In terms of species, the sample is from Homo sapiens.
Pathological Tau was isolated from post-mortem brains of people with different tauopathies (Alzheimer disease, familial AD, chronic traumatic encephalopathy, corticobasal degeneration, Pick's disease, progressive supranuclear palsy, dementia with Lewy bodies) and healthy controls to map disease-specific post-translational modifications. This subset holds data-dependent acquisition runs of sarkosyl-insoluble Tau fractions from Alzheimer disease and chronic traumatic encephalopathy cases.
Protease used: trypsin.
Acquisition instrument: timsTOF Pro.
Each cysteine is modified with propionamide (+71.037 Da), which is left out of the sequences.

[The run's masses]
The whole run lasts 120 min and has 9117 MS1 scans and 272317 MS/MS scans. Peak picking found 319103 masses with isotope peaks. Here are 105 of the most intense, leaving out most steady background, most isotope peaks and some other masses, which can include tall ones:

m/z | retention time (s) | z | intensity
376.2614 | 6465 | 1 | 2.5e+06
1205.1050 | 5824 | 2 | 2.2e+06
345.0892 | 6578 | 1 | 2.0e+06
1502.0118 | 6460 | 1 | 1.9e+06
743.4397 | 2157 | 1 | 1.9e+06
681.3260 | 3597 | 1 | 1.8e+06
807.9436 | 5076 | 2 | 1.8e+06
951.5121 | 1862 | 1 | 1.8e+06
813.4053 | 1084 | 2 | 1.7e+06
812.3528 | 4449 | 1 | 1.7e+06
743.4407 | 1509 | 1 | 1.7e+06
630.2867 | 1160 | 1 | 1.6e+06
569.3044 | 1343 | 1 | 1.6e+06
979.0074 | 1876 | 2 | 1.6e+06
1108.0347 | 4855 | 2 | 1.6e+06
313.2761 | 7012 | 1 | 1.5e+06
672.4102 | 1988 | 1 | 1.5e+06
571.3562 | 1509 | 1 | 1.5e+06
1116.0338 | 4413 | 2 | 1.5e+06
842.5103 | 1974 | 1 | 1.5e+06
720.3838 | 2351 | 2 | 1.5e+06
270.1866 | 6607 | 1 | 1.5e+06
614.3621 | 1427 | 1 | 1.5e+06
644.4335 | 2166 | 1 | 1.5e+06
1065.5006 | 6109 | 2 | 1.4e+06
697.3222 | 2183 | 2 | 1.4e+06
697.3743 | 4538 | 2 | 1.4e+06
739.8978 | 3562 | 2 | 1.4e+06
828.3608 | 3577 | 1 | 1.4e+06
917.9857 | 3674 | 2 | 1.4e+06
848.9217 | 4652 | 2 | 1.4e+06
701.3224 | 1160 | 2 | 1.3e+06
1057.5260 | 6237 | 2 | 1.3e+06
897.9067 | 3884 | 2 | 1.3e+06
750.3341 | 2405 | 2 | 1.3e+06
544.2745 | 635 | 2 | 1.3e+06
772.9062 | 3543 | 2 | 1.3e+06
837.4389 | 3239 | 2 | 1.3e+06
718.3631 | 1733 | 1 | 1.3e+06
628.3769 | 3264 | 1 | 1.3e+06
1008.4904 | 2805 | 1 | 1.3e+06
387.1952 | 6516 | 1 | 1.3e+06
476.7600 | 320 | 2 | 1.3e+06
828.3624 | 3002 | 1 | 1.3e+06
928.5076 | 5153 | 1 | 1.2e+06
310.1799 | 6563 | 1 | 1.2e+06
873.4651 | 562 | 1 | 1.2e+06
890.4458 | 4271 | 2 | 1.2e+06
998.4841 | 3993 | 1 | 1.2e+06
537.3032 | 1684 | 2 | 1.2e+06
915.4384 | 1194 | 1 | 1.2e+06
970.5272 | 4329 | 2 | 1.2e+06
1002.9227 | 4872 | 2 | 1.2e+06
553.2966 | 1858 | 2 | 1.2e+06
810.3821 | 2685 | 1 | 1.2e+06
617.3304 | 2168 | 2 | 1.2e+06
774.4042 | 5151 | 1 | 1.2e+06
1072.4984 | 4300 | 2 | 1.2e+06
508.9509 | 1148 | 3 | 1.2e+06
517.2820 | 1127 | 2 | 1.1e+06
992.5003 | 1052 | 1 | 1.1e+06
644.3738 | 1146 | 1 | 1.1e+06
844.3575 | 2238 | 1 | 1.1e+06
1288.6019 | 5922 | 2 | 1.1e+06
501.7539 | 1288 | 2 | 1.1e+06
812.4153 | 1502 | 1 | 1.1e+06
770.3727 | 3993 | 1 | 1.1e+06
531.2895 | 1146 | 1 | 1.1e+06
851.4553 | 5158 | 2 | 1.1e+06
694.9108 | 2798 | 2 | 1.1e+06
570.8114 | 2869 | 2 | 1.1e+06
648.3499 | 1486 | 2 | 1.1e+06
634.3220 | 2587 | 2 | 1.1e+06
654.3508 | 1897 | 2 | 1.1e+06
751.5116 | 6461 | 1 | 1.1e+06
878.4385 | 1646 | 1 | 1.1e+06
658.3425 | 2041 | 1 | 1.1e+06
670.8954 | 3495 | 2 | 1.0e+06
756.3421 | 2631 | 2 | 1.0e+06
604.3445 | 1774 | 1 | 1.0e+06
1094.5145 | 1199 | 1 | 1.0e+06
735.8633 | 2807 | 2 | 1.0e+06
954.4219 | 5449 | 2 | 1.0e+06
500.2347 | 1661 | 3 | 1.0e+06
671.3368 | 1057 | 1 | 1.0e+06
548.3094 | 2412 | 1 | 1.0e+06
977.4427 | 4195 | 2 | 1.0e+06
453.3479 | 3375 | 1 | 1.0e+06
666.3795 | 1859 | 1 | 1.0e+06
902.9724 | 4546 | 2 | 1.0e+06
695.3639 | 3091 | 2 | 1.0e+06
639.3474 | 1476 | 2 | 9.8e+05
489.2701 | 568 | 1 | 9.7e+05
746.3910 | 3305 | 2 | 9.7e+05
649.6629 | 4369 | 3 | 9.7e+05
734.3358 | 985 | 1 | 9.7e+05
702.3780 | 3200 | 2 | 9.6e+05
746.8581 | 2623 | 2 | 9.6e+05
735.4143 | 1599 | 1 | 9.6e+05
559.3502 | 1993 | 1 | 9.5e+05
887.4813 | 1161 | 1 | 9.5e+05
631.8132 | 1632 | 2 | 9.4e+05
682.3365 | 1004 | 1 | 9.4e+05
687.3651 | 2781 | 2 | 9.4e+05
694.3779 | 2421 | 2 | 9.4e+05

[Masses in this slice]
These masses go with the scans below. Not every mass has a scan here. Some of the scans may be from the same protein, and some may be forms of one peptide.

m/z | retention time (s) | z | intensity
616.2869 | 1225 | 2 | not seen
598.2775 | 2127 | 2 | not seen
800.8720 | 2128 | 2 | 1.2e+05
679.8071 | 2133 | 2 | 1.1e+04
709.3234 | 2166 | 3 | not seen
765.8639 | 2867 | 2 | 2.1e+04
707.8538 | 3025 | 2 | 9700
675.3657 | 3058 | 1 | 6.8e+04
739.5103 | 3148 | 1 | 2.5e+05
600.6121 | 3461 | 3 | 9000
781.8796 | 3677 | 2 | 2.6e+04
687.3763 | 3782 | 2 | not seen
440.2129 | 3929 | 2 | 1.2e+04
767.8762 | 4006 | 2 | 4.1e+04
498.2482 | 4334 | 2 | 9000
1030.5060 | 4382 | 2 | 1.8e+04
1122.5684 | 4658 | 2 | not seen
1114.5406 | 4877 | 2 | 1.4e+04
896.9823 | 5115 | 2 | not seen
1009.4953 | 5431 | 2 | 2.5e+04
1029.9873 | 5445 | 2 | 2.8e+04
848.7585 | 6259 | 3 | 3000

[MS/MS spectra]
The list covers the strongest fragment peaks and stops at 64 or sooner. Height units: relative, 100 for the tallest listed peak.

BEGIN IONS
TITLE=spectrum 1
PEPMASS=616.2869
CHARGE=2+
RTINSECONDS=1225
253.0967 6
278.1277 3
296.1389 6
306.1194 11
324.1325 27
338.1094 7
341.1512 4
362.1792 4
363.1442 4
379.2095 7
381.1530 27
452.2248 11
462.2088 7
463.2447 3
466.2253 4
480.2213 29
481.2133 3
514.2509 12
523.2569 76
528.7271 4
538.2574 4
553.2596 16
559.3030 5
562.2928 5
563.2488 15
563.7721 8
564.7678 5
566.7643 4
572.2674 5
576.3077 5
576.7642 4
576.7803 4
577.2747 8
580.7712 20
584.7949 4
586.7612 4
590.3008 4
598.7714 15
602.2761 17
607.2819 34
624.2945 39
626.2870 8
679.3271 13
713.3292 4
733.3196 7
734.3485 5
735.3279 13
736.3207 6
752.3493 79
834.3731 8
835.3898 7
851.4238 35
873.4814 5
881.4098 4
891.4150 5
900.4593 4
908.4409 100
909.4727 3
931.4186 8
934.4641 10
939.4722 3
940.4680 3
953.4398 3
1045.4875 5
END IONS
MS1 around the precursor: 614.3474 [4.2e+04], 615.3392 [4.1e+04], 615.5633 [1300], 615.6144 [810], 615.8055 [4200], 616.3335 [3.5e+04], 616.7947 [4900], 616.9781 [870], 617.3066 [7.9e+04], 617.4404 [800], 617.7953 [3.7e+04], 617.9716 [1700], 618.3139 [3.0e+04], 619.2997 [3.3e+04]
What each peak is:
379.2095,y3
553.2596,y4
624.2945,y5
752.3493,y6
851.4238,y7
908.4409,y8
1045.4875,y9
523.2569,y9 2+
580.7712,y10 2+
324.1325,b3
381.1530,b4
480.2213,b5
679.3271,b7
362.1792,y3-NH3
735.3279,y6-NH3
891.4150,y8-NH3
306.1194,b3-H2O
363.1442,b4-H2O
462.2088,b5-H2O
296.1389,a3
452.2248,a5
607.2819,precursor-H2O 2+
Candidates:
* ADHGVQACFGR: 0.99
Protein: Guanine nucleotide-binding protein G(i) subunit alpha-2 (GNAI2, P04899)

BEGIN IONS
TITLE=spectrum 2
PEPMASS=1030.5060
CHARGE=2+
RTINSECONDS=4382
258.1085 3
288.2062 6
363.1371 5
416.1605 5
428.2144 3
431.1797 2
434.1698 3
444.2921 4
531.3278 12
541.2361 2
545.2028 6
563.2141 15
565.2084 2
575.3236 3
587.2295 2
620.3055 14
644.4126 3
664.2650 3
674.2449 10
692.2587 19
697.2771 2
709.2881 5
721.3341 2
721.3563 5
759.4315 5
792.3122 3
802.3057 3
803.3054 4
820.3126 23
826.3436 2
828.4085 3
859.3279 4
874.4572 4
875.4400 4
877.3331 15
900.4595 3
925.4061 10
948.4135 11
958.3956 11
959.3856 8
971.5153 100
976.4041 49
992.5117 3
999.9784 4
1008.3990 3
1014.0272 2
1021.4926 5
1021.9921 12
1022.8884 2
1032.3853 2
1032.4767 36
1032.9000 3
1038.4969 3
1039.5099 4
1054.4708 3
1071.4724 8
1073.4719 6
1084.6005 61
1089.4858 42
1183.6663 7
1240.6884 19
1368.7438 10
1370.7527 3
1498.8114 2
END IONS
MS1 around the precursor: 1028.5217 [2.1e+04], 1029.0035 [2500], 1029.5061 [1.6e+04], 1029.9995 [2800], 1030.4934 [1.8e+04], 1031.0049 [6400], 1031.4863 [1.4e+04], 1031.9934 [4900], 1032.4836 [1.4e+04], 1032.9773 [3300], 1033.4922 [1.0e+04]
What each peak is:
288.2062,y2
444.2921,y4
531.3278,y5
644.4126,y6
759.4315,y7
874.4572,y8
971.5153,y9
1084.6005,y10
1183.6663,y11
1240.6884,y12
1368.7438,y13
363.1371,b3
434.1698,b4
563.2141,b5
692.2587,b6
820.3126,b7
877.3331,b8
976.4041,b9
1089.4858,b10
416.1605,b4-H2O
545.2028,b5-H2O
674.2449,b6-H2O
802.3057,b7-H2O
859.3279,b8-H2O
958.3956,b9-H2O
959.3856,b9-NH3
1071.4724,b10-H2O
948.4135,a9
1021.4926,precursor-H2O 2+
1021.9921,precursor-NH3 2+
258.1085,int. EQ
431.1797,int. TAEE
Candidates:
* SCTAEEQGVLPDDLSGVIR: 0.99
Protein: Guanine nucleotide-binding protein G(i) subunit alpha-2 (GNAI2, P04899)

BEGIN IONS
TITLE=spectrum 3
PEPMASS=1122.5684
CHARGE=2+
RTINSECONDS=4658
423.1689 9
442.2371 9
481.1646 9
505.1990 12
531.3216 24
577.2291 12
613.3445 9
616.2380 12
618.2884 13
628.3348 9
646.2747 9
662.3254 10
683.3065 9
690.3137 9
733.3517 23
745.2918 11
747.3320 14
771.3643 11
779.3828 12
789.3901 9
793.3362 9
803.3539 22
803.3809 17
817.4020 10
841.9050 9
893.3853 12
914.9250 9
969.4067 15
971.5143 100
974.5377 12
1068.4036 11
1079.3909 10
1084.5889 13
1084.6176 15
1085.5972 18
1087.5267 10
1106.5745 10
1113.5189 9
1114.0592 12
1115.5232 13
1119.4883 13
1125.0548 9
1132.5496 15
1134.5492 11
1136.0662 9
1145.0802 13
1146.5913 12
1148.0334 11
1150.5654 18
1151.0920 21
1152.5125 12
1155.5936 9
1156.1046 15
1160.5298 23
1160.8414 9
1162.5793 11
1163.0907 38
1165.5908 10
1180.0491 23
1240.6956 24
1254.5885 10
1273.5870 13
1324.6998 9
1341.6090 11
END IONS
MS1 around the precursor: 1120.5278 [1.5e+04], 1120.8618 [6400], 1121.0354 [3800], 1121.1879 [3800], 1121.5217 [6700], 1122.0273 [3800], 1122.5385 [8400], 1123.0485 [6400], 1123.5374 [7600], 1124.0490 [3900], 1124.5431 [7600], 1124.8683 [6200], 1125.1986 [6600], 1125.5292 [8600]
Relative to scan 2, this peptide measures about 184.12 Da heavier. Shared peaks include scan 2's y5, y9, y10 and y12. Shifted by that mass: that scan's b4 to 618.2884 (b6 here), b5 to 747.3320 (b7 here), b9 to 1160.5298 (b11 here), b10 to 1273.5870 (b12 here).
What each peak is:
531.3216,y5
971.5143,y9
1084.5889,y10
1240.6956,y12
618.2884,b6
747.3320,b7
1160.5298,b11
1273.5870,b12
1114.0592,precursor-NH3 2+
Candidates:
* ALSCTAEEQGVLPDDLSGVIR: 0.85
* other: 0.15
Protein: Guanine nucleotide-binding protein G(i) subunit alpha-2 (GNAI2, P04899)

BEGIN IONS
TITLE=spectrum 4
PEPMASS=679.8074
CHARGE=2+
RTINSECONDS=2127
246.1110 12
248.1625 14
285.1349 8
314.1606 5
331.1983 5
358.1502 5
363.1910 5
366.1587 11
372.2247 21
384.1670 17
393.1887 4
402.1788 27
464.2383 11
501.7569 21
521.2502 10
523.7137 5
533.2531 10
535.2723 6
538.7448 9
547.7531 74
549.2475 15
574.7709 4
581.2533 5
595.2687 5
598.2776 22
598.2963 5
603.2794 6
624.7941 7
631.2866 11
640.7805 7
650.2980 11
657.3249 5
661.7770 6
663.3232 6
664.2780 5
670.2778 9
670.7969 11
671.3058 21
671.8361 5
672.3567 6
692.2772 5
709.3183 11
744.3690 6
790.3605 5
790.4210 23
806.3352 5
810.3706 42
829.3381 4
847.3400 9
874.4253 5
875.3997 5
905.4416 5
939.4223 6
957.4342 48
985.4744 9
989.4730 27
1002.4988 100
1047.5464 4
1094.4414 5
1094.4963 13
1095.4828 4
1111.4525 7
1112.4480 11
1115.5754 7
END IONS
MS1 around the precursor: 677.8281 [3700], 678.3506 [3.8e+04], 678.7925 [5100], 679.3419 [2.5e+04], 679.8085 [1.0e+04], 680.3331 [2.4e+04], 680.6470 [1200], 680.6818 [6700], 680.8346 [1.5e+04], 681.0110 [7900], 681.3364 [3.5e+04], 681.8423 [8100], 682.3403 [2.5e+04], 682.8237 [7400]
What each peak is:
248.1625,y2
363.1910,y3
464.2383,y4
535.2723,y5
709.3183,y6
810.3706,y7
957.4342,y8
1094.4963,y9
547.7531,y9 2+
598.2776,y10 2+
402.1788,b3
549.2475,b4
650.2980,b5
1111.4525,b9
939.4223,y8-H2O
538.7448,y9-H2O 2+
384.1670,b3-H2O
806.3352,b6-H2O
521.2502,a4
670.7969,precursor-H2O 2+
671.3058,precursor-NH3 2+
285.1349,int. HF
Candidates:
* YTHFTCATDTK: 0.99
Protein: Guanine nucleotide-binding protein G(i) subunit alpha-2 (GNAI2, P04899) (or a close relative)

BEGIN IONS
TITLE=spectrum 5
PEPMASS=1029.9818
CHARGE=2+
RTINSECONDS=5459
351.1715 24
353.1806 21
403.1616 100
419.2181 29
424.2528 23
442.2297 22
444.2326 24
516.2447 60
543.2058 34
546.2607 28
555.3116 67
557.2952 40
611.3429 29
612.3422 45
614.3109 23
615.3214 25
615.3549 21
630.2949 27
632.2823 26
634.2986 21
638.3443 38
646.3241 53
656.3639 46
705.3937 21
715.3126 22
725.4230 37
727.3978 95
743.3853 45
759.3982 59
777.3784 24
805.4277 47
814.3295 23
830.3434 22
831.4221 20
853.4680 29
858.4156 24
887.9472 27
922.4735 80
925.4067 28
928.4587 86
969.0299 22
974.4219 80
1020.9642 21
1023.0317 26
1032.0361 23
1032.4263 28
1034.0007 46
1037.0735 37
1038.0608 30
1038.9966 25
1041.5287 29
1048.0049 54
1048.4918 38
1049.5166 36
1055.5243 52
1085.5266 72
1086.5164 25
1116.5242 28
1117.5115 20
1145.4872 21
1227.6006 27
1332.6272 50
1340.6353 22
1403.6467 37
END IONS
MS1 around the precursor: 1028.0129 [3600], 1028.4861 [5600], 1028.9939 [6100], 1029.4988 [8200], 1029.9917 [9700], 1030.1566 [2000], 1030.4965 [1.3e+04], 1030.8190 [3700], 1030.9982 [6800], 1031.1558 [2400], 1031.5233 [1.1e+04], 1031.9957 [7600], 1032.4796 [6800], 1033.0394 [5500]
What each peak is:
646.3241,y5
759.3982,y6
922.4735,y7
1085.5266,y8
1227.6006,y10
614.3109,y10 2+
403.1616,b3
516.2447,b4
630.2949,b5
974.4219,b9
814.3295,b7-H2O
1020.9642,precursor-H2O 2+
Candidates:
* [Glu->pyro-Glu]-EYQLNDSAAYYLNDLER: 0.75
* other: 0.25
Protein: Guanine nucleotide-binding protein G(i) subunit alpha-2 (GNAI2, P04899), if the peptide is right

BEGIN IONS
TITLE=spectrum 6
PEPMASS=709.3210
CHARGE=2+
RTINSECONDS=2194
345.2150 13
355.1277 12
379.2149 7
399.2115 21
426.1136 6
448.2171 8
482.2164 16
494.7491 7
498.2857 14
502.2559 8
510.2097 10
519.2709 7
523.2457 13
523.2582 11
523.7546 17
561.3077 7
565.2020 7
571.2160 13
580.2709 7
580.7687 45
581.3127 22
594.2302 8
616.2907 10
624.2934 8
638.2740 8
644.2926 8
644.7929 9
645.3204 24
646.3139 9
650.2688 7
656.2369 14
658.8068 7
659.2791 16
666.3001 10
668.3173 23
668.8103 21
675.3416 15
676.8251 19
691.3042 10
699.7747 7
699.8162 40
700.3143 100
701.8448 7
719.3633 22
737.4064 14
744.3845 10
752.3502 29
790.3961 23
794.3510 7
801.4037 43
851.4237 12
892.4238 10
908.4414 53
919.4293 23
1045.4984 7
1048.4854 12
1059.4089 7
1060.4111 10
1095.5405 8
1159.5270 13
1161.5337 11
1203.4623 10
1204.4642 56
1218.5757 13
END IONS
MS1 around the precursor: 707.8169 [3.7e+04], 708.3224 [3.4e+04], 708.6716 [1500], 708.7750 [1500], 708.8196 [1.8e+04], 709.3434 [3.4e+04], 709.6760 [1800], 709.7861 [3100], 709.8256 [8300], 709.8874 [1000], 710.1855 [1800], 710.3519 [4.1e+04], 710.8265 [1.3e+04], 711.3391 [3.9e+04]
Relative to scan 1, the neutral mass is about 186.07 Da heavier. Shared peaks include that scan's y3, y5, y6, y7, y8, y9, y9 2+ and y10 2+. Shifted by that mass: scan 1's b3 to 510.2097 (b4 here), b5 to 666.3001 (b6 here).
What each peak is:
379.2149,y3
624.2934,y5
752.3502,y6
851.4237,y7
908.4414,y8
1045.4984,y9
523.2582,y9 2+
580.7687,y10 2+
616.2907,y11 2+
510.2097,b4
666.3001,b6
794.3510,b7
482.2164,a4
700.3143,precursor-H2O 2+
Candidates:
* WADHGVQACFGR: 0.99
Protein: Guanine nucleotide-binding protein G(i) subunit alpha-2 (GNAI2, P04899)

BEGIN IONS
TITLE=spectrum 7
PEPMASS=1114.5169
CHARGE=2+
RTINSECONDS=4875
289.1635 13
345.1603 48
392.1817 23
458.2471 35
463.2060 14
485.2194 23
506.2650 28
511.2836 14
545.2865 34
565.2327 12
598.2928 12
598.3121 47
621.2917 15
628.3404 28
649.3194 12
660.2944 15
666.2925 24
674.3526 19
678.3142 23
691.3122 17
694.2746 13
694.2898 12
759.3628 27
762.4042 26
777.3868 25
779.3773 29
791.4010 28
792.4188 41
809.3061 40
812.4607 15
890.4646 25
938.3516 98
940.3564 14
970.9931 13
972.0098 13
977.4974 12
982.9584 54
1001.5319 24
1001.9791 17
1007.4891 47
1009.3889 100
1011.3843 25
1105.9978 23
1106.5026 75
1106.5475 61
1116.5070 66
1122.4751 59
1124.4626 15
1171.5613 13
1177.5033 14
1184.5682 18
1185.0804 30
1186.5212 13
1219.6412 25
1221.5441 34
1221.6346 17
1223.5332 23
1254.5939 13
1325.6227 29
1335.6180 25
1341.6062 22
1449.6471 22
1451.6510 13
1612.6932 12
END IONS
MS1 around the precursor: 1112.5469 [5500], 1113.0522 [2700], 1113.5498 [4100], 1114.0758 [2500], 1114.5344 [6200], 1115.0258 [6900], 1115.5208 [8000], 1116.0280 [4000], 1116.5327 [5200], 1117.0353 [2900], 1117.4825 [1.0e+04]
What each peak is:
289.1635,y2
565.2327,y4
694.2898,y5
809.3061,y6
938.3516,y7
1009.3889,y8
1122.4751,y9
1221.5441,y10
1449.6471,y12
1612.6932,y13
345.1603,b3
458.2471,b4
779.3773,b7
1007.4891,b9
1106.5475,b10
1219.6412,b11
598.2928,b6-H2O
1105.9978,precursor-NH3 2+
392.1817,int. YDL
Candidates:
* CVALSAYDLVLAEDEEM[Oxidation]NR: 0.99
Protein: Guanine nucleotide-binding protein G(i) subunit alpha-2 (GNAI2, P04899)

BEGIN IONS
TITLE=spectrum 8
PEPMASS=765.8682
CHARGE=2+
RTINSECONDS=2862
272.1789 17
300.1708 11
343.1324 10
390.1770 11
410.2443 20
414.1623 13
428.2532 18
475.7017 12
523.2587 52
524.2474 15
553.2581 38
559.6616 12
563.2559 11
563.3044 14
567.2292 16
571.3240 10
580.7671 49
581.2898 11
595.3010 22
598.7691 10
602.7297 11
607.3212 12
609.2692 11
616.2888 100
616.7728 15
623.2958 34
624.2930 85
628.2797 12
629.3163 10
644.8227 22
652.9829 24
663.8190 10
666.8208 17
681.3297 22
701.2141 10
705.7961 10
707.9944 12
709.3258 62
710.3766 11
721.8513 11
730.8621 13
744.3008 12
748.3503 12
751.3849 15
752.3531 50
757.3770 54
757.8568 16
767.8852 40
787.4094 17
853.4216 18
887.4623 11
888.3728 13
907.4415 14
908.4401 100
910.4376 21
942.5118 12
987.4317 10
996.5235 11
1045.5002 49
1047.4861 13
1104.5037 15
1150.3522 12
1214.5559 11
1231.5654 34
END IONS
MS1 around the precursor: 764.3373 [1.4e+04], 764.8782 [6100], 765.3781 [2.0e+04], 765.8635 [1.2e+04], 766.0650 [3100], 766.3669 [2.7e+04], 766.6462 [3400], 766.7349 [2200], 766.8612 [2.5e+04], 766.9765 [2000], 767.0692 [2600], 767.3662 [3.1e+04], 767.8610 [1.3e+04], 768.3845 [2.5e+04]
Relative to scan 6, this peptide measures about 113.09 Da heavier. The peaks in common include scan 6's y5, y6, y8, y9, y9 2+, y10 2+ and y11 2+. Shifted by that mass: that scan's b4 to 623.2958 (b5 here), b7 to 907.4415 (b8 here).
What each peak is:
553.2581,y4
624.2930,y5
752.3531,y6
908.4401,y8
1045.5002,y9
523.2587,y9 2+
580.7671,y10 2+
1231.5654,y11
616.2888,y11 2+
709.3258,y12 2+
300.1708,b2
623.2958,b5
907.4415,b8
272.1789,a2
595.3010,a5
Candidates:
* LWADHGVQACFGR: 0.99
Protein: Guanine nucleotide-binding protein G(i) subunit alpha-2 (GNAI2, P04899)

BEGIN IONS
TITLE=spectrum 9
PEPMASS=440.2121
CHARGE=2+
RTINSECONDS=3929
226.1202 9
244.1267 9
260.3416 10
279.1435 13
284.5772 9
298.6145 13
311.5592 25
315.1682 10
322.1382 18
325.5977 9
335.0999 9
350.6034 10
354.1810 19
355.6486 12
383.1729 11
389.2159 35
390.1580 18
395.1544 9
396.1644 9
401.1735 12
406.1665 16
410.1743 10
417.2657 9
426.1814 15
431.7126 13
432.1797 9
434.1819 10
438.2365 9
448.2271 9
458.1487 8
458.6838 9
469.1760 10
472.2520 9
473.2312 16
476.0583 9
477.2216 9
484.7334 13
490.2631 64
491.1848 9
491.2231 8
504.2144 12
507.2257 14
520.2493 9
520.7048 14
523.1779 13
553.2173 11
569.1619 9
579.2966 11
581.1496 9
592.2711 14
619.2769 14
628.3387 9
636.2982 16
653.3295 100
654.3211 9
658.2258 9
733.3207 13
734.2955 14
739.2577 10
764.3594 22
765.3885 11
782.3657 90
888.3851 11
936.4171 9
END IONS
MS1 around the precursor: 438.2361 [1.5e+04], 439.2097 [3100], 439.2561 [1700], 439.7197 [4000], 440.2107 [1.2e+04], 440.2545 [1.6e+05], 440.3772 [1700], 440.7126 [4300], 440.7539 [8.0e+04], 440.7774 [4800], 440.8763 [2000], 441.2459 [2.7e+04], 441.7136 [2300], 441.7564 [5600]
What each peak is:
389.2159,y4
490.2631,y5
653.3295,y6
782.3657,y7
491.2231,b4
619.2769,b6
733.3207,b7
244.1267,y2-NH3
315.1682,y3-NH3
472.2520,y5-H2O
473.2312,y5-NH3
636.2982,y6-NH3
764.3594,y7-H2O
383.1729,y7-NH3 2+
Candidates:
* PEYTGANK: 0.99
Protein: Guanine nucleotide-binding protein G(i) subunit alpha-2 (GNAI2, P04899)

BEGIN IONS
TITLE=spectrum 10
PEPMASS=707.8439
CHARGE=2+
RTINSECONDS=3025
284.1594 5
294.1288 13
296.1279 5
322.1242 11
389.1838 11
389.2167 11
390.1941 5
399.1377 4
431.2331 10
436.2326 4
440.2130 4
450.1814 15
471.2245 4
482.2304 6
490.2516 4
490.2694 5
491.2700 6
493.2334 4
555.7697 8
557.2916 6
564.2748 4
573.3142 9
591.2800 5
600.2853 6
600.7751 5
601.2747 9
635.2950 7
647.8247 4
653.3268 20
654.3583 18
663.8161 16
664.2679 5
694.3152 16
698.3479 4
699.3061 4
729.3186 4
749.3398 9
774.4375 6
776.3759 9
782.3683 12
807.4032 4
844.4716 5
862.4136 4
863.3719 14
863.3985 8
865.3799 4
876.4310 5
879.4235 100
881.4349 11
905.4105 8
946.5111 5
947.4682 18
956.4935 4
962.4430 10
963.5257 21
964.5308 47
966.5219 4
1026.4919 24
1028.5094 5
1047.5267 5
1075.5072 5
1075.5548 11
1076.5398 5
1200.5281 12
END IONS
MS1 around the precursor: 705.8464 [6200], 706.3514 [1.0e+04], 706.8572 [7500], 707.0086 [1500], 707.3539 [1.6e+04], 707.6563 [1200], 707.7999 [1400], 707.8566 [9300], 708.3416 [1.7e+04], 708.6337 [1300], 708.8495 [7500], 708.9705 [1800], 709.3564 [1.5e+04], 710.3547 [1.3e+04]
Relative to scan 9, this peptide measures about 535.26 Da heavier. The peaks in common include that scan's y4, y5, y6 and y7.
What each peak is:
389.2167,y4
490.2694,y5
653.3268,y6
782.3683,y7
879.4235,y8
440.2130,y8 2+
1026.4919,y9
1200.5281,y10
600.7751,y10 2+
389.1838,b3
Candidates:
* TICFPEYTGANK: 0.99
Protein: Guanine nucleotide-binding protein G(i) subunit alpha-2 (GNAI2, P04899)

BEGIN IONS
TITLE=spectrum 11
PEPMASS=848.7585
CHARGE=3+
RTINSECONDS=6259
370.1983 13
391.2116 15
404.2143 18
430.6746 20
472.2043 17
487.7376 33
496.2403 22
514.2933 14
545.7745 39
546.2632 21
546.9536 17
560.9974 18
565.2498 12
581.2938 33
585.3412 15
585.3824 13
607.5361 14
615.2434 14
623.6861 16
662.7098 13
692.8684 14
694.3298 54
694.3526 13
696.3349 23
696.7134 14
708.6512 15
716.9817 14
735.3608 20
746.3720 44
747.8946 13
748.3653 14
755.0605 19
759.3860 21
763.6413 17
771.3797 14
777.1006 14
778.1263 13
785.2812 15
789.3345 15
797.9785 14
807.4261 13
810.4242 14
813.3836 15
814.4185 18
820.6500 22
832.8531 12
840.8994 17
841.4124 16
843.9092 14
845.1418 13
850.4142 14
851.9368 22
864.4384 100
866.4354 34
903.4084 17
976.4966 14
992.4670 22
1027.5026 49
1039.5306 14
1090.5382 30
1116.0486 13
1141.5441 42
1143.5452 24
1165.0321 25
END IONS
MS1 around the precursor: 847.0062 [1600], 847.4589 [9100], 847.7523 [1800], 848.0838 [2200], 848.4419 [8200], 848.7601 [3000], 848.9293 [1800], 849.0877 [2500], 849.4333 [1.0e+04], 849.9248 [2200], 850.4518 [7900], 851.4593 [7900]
What each peak is:
694.3298,y5
807.4261,y6
404.2143,y6 2+
864.4384,y7
1027.5026,y8
1141.5441,y9
746.3720,b6
1090.5382,b10
903.4084,b8-NH3
Candidates:
* FQEDLISSAVAELNYGLCLMTR: 0.90
Protein: Transcriptional regulator QRICH1 (QRICH1, Q2TAL8)

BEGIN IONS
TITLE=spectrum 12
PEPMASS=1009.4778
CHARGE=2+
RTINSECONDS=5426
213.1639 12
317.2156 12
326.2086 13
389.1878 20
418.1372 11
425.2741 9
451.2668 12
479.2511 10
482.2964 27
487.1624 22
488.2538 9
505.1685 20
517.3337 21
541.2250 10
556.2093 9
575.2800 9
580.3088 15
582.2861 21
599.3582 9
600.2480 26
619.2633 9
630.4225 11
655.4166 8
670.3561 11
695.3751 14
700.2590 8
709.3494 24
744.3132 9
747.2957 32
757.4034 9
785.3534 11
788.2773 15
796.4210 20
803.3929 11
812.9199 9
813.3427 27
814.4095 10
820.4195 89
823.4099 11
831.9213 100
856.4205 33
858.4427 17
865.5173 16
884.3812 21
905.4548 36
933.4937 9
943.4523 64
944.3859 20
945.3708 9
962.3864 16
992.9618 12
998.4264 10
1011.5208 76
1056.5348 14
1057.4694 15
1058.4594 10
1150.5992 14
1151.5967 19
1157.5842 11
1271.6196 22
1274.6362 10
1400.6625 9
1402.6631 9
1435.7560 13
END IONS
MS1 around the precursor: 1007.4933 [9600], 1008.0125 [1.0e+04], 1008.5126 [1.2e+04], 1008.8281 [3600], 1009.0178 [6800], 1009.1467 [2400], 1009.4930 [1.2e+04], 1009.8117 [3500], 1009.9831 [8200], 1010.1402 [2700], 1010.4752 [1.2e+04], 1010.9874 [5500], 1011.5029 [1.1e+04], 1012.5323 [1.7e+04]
What each peak is:
451.2668,y3
580.3088,y4
709.3494,y5
856.4205,y6
943.4523,y7
1056.5348,y8
1157.5842,y9
1271.6196,y10
1400.6625,y11
418.1372,b3
505.1685,b4
747.2957,b6
962.3864,b8
487.1624,b4-H2O
600.2480,b5-H2O
944.3859,b8-H2O
945.3708,b8-NH3
1057.4694,b9-H2O
1058.4594,b9-NH3
Candidates:
* [Acetyl]-M[Oxidation]NNSLENTISFEEYIR: 0.90
Protein: Transcriptional regulator QRICH1 (QRICH1, Q2TAL8)

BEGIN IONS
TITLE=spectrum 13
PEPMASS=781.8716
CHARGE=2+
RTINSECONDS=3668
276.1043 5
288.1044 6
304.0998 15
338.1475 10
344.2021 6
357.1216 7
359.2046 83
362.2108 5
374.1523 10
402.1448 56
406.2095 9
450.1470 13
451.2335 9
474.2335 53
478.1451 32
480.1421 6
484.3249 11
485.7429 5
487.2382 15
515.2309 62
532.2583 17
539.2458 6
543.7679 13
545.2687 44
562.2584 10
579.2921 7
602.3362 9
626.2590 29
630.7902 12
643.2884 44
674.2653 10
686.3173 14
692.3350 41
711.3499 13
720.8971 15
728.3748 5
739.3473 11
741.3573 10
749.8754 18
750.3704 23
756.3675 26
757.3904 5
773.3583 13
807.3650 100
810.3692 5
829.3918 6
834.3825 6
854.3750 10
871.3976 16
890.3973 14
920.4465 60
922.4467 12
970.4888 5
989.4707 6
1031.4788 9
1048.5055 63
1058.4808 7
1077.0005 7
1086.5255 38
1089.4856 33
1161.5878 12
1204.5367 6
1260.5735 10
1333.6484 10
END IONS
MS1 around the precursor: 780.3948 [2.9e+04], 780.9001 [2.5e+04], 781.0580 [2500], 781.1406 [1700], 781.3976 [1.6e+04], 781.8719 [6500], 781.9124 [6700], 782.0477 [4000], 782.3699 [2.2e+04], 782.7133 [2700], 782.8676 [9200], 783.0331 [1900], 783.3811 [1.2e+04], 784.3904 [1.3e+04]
What each peak is:
359.2046,y3
474.2335,y4
545.2687,y5
692.3350,y6
807.3650,y7
920.4465,y8
1048.5055,y9
1161.5878,y10
288.1044,b3
402.1448,b4
515.2309,b5
643.2884,b6
756.3675,b7
871.3976,b8
1089.4856,b10
1204.5367,b11
1031.4788,y9-NH3
626.2590,b6-NH3
739.3473,b7-NH3
854.3750,b8-NH3
374.1523,a4
728.3748,a7
773.3583,precursor-NH3 2+
Candidates:
* [Formyl]-AMGNLQIDFADPSR: 0.80
* other: 0.20
Protein: Guanine nucleotide-binding protein G(i) subunit alpha-2 (GNAI2, P04899), if the peptide is right

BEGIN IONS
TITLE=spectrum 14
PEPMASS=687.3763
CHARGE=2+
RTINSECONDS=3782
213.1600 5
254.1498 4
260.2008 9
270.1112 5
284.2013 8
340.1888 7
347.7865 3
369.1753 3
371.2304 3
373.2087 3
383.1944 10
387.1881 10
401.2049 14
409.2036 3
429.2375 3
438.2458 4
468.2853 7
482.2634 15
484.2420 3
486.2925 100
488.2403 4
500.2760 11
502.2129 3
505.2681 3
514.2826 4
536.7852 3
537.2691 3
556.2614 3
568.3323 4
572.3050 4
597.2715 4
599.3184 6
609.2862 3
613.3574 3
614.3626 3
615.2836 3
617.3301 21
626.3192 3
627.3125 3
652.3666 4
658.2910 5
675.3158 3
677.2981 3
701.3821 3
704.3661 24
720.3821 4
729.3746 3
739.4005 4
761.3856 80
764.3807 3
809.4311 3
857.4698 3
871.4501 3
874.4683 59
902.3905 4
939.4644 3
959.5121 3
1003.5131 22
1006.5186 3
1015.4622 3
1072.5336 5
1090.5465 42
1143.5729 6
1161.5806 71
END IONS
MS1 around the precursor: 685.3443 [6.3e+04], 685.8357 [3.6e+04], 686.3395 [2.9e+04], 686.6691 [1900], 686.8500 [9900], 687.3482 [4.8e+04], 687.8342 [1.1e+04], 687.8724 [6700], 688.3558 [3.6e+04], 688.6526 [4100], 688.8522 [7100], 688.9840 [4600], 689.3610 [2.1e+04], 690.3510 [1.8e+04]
What each peak is:
260.2008,y2
486.2925,y4
617.3301,y5
704.3661,y6
761.3856,y7
874.4683,y8
1003.5131,y9
1090.5465,y10
1161.5806,y11
213.1600,b2
284.2013,b3
371.2304,b4
500.2760,b5
613.3574,b6
468.2853,y4-H2O
599.3184,y5-H2O
1072.5336,y10-H2O
537.2691,y10-NH3 2+
1143.5729,y11-H2O
482.2634,b5-H2O
652.3666,b7-H2O
739.4005,b8-H2O
340.1888,int. PEL
387.1881,int. SELG
401.2049,int. IASE
Candidates:
* VIASELGSMPELK: 0.99
Protein: Leucine--tRNA ligase, cytoplasmic (LARS1, Q9P2J5)

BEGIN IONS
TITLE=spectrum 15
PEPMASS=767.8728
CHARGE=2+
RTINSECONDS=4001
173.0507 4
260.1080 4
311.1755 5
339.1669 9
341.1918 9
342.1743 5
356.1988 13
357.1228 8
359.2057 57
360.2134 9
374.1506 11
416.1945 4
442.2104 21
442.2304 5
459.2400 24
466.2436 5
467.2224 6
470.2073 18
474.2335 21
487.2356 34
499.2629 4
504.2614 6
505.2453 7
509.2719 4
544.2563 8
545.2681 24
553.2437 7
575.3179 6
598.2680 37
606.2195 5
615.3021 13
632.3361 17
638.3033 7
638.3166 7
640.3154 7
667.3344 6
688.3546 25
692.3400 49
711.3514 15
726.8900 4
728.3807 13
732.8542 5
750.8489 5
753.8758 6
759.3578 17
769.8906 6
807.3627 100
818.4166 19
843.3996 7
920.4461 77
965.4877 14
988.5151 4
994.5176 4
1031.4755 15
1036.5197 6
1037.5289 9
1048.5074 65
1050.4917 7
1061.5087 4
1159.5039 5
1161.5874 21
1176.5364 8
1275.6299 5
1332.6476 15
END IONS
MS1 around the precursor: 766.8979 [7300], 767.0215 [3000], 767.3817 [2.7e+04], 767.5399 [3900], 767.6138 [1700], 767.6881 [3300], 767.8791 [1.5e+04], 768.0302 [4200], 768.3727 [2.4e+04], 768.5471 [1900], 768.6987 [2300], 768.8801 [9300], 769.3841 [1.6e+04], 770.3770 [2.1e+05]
What each peak is:
359.2057,y3
474.2335,y4
545.2681,y5
692.3400,y6
807.3627,y7
920.4461,y8
1048.5074,y9
1161.5874,y10
1275.6299,y11
638.3166,y11 2+
1332.6476,y12
260.1080,b3
374.1506,b4
487.2356,b5
615.3021,b6
728.3807,b7
843.3996,b8
1061.5087,b10
1176.5364,b11
341.1918,y3-H2O
342.1743,y3-NH3
1031.4755,y9-NH3
357.1228,b4-NH3
470.2073,b5-NH3
598.2680,b6-NH3
711.3514,b7-NH3
1159.5039,b11-NH3
459.2400,a5
759.3578,precursor-NH3 2+
416.1945,int. MGNL
Candidates:
* AMGNLQIDFADPSR: 0.99
Protein: Guanine nucleotide-binding protein G(i) subunit alpha-2 (GNAI2, P04899)

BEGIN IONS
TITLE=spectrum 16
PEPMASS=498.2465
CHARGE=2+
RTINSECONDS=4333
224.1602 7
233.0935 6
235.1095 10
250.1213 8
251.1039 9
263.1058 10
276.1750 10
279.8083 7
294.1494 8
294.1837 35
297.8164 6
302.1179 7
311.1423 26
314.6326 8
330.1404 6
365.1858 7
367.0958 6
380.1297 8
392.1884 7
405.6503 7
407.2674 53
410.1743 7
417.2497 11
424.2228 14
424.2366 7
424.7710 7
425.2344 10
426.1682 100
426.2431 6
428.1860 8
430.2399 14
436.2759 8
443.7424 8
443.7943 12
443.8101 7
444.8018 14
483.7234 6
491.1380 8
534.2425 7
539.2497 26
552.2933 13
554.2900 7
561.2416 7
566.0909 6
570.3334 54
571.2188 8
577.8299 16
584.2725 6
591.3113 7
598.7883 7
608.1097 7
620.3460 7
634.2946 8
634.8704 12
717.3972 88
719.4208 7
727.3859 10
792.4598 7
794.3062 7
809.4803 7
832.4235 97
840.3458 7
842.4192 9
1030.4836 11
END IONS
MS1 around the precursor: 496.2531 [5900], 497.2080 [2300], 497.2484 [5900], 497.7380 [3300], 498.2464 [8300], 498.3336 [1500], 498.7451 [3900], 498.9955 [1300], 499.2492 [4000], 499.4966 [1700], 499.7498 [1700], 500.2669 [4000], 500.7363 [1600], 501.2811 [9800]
What each peak is:
294.1837,y2
407.2674,y3
570.3334,y4
717.3972,y5
832.4235,y6
426.1682,b3
571.2188,b4-H2O
251.1039,a2
235.1095,int. DF-CO
263.1058,int. DF
311.1423,int. FY
424.2228,int. FYL
539.2497,int. DFYL
Candidates:
* YDFYLFK: 0.99
Protein: Transcriptional regulator QRICH1 (QRICH1, Q2TAL8)

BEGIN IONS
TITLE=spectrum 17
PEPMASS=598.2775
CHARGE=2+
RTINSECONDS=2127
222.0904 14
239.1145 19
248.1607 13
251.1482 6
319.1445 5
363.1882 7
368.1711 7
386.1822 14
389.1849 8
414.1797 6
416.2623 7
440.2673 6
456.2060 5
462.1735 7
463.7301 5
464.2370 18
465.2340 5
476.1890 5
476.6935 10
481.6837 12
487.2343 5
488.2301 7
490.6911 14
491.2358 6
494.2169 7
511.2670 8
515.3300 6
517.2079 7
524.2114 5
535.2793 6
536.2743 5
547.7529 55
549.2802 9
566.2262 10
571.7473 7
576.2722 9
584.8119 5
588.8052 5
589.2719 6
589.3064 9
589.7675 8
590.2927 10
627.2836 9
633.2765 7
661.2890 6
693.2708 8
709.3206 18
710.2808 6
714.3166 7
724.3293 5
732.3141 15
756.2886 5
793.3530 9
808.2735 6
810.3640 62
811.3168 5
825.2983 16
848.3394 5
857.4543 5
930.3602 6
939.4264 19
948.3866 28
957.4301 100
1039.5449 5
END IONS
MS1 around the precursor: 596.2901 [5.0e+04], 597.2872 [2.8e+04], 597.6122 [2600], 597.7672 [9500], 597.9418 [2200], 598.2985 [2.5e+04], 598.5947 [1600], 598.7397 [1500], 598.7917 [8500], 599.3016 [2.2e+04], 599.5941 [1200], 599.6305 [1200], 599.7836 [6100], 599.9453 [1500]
Relative to scan 4, this peptide measures about 163.06 Da lighter. The peaks in common include scan 4's y2, y3, y4, y5, y6, y7, y8 and y9 2+. Moved by the same mass: scan 4's b3 to 239.1145 (b2 here), b4 to 386.1822 (b3 here), b5 to 487.2343 (b4 here), b9 to 948.3866 (b8 here).
What each peak is:
248.1607,y2
363.1882,y3
464.2370,y4
535.2793,y5
709.3206,y6
810.3640,y7
957.4301,y8
547.7529,y9 2+
239.1145,b2
386.1822,b3
487.2343,b4
732.3141,b6
948.3866,b8
793.3530,y7-NH3
939.4264,y8-H2O
368.1711,b3-H2O
589.2719,precursor-H2O 2+
589.7675,precursor-NH3 2+
Candidates:
* THFTCATDTK: 0.99
Protein: Guanine nucleotide-binding protein G(i) subunit alpha-2 (GNAI2, P04899) (or a close relative)

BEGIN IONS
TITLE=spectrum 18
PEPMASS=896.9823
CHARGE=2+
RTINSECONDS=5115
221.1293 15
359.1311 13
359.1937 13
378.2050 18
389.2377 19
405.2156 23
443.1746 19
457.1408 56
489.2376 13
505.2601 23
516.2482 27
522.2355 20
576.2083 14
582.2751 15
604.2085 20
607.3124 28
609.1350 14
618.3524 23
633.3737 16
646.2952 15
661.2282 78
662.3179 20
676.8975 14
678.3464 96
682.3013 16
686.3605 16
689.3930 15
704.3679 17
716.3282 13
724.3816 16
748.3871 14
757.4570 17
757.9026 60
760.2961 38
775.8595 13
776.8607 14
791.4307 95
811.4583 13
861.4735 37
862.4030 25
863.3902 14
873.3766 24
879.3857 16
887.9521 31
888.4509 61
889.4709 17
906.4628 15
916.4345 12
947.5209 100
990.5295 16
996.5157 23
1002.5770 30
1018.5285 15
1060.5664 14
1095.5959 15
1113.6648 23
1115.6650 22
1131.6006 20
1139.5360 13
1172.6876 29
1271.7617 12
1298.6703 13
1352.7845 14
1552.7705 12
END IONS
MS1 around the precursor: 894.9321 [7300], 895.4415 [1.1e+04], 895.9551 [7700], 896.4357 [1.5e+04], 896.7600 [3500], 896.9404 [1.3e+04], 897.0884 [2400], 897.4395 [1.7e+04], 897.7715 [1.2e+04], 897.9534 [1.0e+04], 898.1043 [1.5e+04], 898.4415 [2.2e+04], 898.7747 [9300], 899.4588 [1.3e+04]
What each peak is:
505.2601,y4
618.3524,y5
1002.5770,y9
1115.6650,y10
1172.6876,y11
1271.7617,y12
359.1937,y3-H2O
888.4509,precursor-NH3 2+
Candidates:
* CPSYVGITGILLQETK: 0.90
Protein: Ribonuclease P protein subunit p29 (POP4, O95707)

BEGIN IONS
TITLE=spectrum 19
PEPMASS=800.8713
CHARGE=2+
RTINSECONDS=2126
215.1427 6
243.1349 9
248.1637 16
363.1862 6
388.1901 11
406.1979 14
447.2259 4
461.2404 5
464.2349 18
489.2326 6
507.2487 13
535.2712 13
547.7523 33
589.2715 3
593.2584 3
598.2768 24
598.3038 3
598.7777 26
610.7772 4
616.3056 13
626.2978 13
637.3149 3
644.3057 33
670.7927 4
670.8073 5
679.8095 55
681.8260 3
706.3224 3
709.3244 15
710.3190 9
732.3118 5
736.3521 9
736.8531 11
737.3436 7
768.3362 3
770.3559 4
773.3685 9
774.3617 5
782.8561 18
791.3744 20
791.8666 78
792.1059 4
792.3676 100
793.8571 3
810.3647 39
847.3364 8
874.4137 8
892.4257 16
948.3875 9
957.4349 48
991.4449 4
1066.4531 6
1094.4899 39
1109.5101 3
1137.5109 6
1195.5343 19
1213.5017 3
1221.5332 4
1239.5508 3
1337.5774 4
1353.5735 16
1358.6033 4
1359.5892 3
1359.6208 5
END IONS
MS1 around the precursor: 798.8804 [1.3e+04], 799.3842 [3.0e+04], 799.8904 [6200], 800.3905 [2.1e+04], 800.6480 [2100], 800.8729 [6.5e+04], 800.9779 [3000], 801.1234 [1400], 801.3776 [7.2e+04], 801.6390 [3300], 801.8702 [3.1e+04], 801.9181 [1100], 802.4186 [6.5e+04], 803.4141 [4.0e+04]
Relative to scan 4, this peptide measures about 242.13 Da heavier. Recurring here: scan 4's y4, y5, y6, y7, y8, y9, y9 2+ and y10 2+. Moved by the same mass: scan 4's b3 to 644.3057 (b5 here), b4 to 791.3744 (b6 here), b5 to 892.4257 (b7 here), b9 to 1353.5735 (b11 here).
What each peak is:
248.1637,y2
363.1862,y3
464.2349,y4
535.2712,y5
709.3244,y6
810.3647,y7
957.4349,y8
1094.4899,y9
547.7523,y9 2+
1195.5343,y10
598.2768,y10 2+
1358.6033,y11
679.8095,y11 2+
736.3521,y12 2+
243.1349,b2
406.1979,b3
507.2487,b4
644.3057,b5
791.3744,b6
892.4257,b7
1066.4531,b8
1137.5109,b9
1353.5735,b11
589.2715,y10-H2O 2+
670.8073,y11-H2O 2+
388.1901,b3-H2O
489.2326,b4-H2O
626.2978,b5-H2O
773.3685,b6-H2O
874.4137,b7-H2O
610.7772,b10-H2O 2+
215.1427,a2
1109.5101,a9
791.8666,precursor-H2O 2+
792.3676,precursor-NH3 2+
598.7777,y10 2+ M+1
736.8531,y12 2+ M+1
Candidates:
* EIYTHFTCATDTK: 0.99
Protein: Guanine nucleotide-binding protein G(i) subunit alpha-2 (GNAI2, P04899) (or a close relative)

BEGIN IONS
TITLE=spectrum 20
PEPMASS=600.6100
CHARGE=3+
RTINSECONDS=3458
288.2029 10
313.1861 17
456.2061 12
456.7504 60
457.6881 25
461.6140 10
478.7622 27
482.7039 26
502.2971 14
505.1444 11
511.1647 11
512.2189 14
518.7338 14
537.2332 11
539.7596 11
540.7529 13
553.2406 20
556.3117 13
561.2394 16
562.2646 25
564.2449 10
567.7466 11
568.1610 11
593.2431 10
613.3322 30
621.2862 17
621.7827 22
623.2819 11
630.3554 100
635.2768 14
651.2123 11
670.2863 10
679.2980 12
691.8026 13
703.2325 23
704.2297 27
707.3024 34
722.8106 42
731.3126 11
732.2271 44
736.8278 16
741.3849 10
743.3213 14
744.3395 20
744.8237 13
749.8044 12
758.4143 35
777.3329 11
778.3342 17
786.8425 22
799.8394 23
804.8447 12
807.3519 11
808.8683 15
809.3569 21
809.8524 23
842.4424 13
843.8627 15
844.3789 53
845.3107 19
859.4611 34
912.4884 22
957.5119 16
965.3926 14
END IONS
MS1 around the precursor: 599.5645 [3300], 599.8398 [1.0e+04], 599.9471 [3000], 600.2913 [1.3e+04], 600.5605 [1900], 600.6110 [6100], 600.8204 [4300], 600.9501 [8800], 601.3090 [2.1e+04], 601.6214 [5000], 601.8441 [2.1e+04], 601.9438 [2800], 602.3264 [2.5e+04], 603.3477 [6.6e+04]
What each peak is:
288.2029,y2
502.2971,y4
630.3554,y5
758.4143,y6
859.4611,y7
478.7622,y8 2+
843.8627,y14 2+
313.1861,b3
568.1610,b5
613.3322,y5-NH3
741.3849,y6-NH3
842.4424,y7-NH3
691.8026,y11-H2O 2+
799.8394,y13-NH3 2+
Candidates:
* IAQSDYIPTQQDVLR plus an iron(III) ion in place of three protons (+52.911 Da), site not determined: 0.90
Protein: Guanine nucleotide-binding protein G(i) subunit alpha-2 (GNAI2, P04899)

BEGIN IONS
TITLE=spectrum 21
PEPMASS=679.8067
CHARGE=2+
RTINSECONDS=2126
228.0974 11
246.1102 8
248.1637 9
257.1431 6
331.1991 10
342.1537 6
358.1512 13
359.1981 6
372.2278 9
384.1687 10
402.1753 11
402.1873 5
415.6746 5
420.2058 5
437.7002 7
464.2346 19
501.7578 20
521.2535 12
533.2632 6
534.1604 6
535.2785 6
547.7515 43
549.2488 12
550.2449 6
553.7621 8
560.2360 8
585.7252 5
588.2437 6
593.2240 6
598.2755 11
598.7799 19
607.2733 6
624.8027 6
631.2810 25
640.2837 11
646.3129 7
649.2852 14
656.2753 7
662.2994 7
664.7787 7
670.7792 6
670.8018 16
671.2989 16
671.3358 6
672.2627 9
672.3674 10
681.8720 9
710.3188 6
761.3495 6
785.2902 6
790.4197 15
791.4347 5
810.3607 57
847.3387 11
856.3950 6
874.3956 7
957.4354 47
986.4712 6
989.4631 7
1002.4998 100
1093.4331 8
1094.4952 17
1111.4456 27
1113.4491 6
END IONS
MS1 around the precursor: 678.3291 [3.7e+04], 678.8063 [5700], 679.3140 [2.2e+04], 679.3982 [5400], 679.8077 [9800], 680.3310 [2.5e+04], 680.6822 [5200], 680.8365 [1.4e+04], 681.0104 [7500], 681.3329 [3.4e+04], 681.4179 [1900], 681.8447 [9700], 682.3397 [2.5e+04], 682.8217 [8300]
The same precursor as scan 4 and at about the same time. The peaks in common include that scan's y2, y4, y5, y7, y8, y9, y9 2+ and y10 2+.
What each peak is:
248.1637,y2
464.2346,y4
535.2785,y5
810.3607,y7
957.4354,y8
1094.4952,y9
547.7515,y9 2+
598.2755,y10 2+
402.1753,b3
549.2488,b4
1111.4456,b9
384.1687,b3-H2O
1093.4331,b9-H2O
521.2535,a4
670.8018,precursor-H2O 2+
671.2989,precursor-NH3 2+
Candidates:
* YTHFTCATDTK: 0.99
Protein: Guanine nucleotide-binding protein G(i) subunit alpha-2 (GNAI2, P04899) (or a close relative)

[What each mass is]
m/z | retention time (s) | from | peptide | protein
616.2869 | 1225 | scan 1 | ADHGVQACFGR | GNAI2
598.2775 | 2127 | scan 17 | THFTCATDTK | GNAI2 (or a close relative)
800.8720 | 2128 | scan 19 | EIYTHFTCATDTK | GNAI2 (or a close relative)
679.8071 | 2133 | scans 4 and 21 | YTHFTCATDTK | GNAI2 (or a close relative)
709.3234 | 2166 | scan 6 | WADHGVQACFGR | GNAI2
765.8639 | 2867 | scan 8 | LWADHGVQACFGR | GNAI2
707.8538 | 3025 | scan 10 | TICFPEYTGANK | GNAI2
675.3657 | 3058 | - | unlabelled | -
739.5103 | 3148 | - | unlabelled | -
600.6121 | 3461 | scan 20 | IAQSDYIPTQQDVLR with an iron(III) ion in place of three protons (+52.911 Da); the site is not settled | GNAI2
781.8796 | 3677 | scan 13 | [Formyl]-AMGNLQIDFADPSR (uncertain) | GNAI2, if the peptide is right
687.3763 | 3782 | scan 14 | VIASELGSMPELK | LARS1
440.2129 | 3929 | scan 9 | PEYTGANK | GNAI2
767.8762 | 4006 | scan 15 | AMGNLQIDFADPSR | GNAI2
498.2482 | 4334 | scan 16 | YDFYLFK | QRICH1
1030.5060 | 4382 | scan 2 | SCTAEEQGVLPDDLSGVIR | GNAI2
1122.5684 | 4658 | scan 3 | ALSCTAEEQGVLPDDLSGVIR | GNAI2
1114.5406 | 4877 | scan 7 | CVALSAYDLVLAEDEEM[Oxidation]NR | GNAI2
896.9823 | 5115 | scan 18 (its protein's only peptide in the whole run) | CPSYVGITGILLQETK | POP4 (rests on one peptide)
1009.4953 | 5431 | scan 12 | [Acetyl]-M[Oxidation]NNSLENTISFEEYIR | QRICH1
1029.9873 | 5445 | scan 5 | [Glu->pyro-Glu]-EYQLNDSAAYYLNDLER (uncertain) | GNAI2, if the peptide is right
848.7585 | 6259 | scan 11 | FQEDLISSAVAELNYGLCLMTR | QRICH1

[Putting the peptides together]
- Scans 1, 2, 3, 4, 6, 7, 8, 9, 10, 15, 17, 19, 20 and 21: 13 peptides of Guanine nucleotide-binding protein G(i) subunit alpha-2 (GNAI2, P04899). These scans cover residues 87-100, 109-129, 131-143, 163-177, 225-243, 285-296 and 319-331 of its 355 residues. 3 of the peptides could also come from a close relative. Scans 5 and 13 may belong here too.
- Scans 11, 12 and 16: 3 peptides of Transcriptional regulator QRICH1 (QRICH1, Q2TAL8). These scans cover residues 1-16, 512-533 and 706-712 of its 776 residues.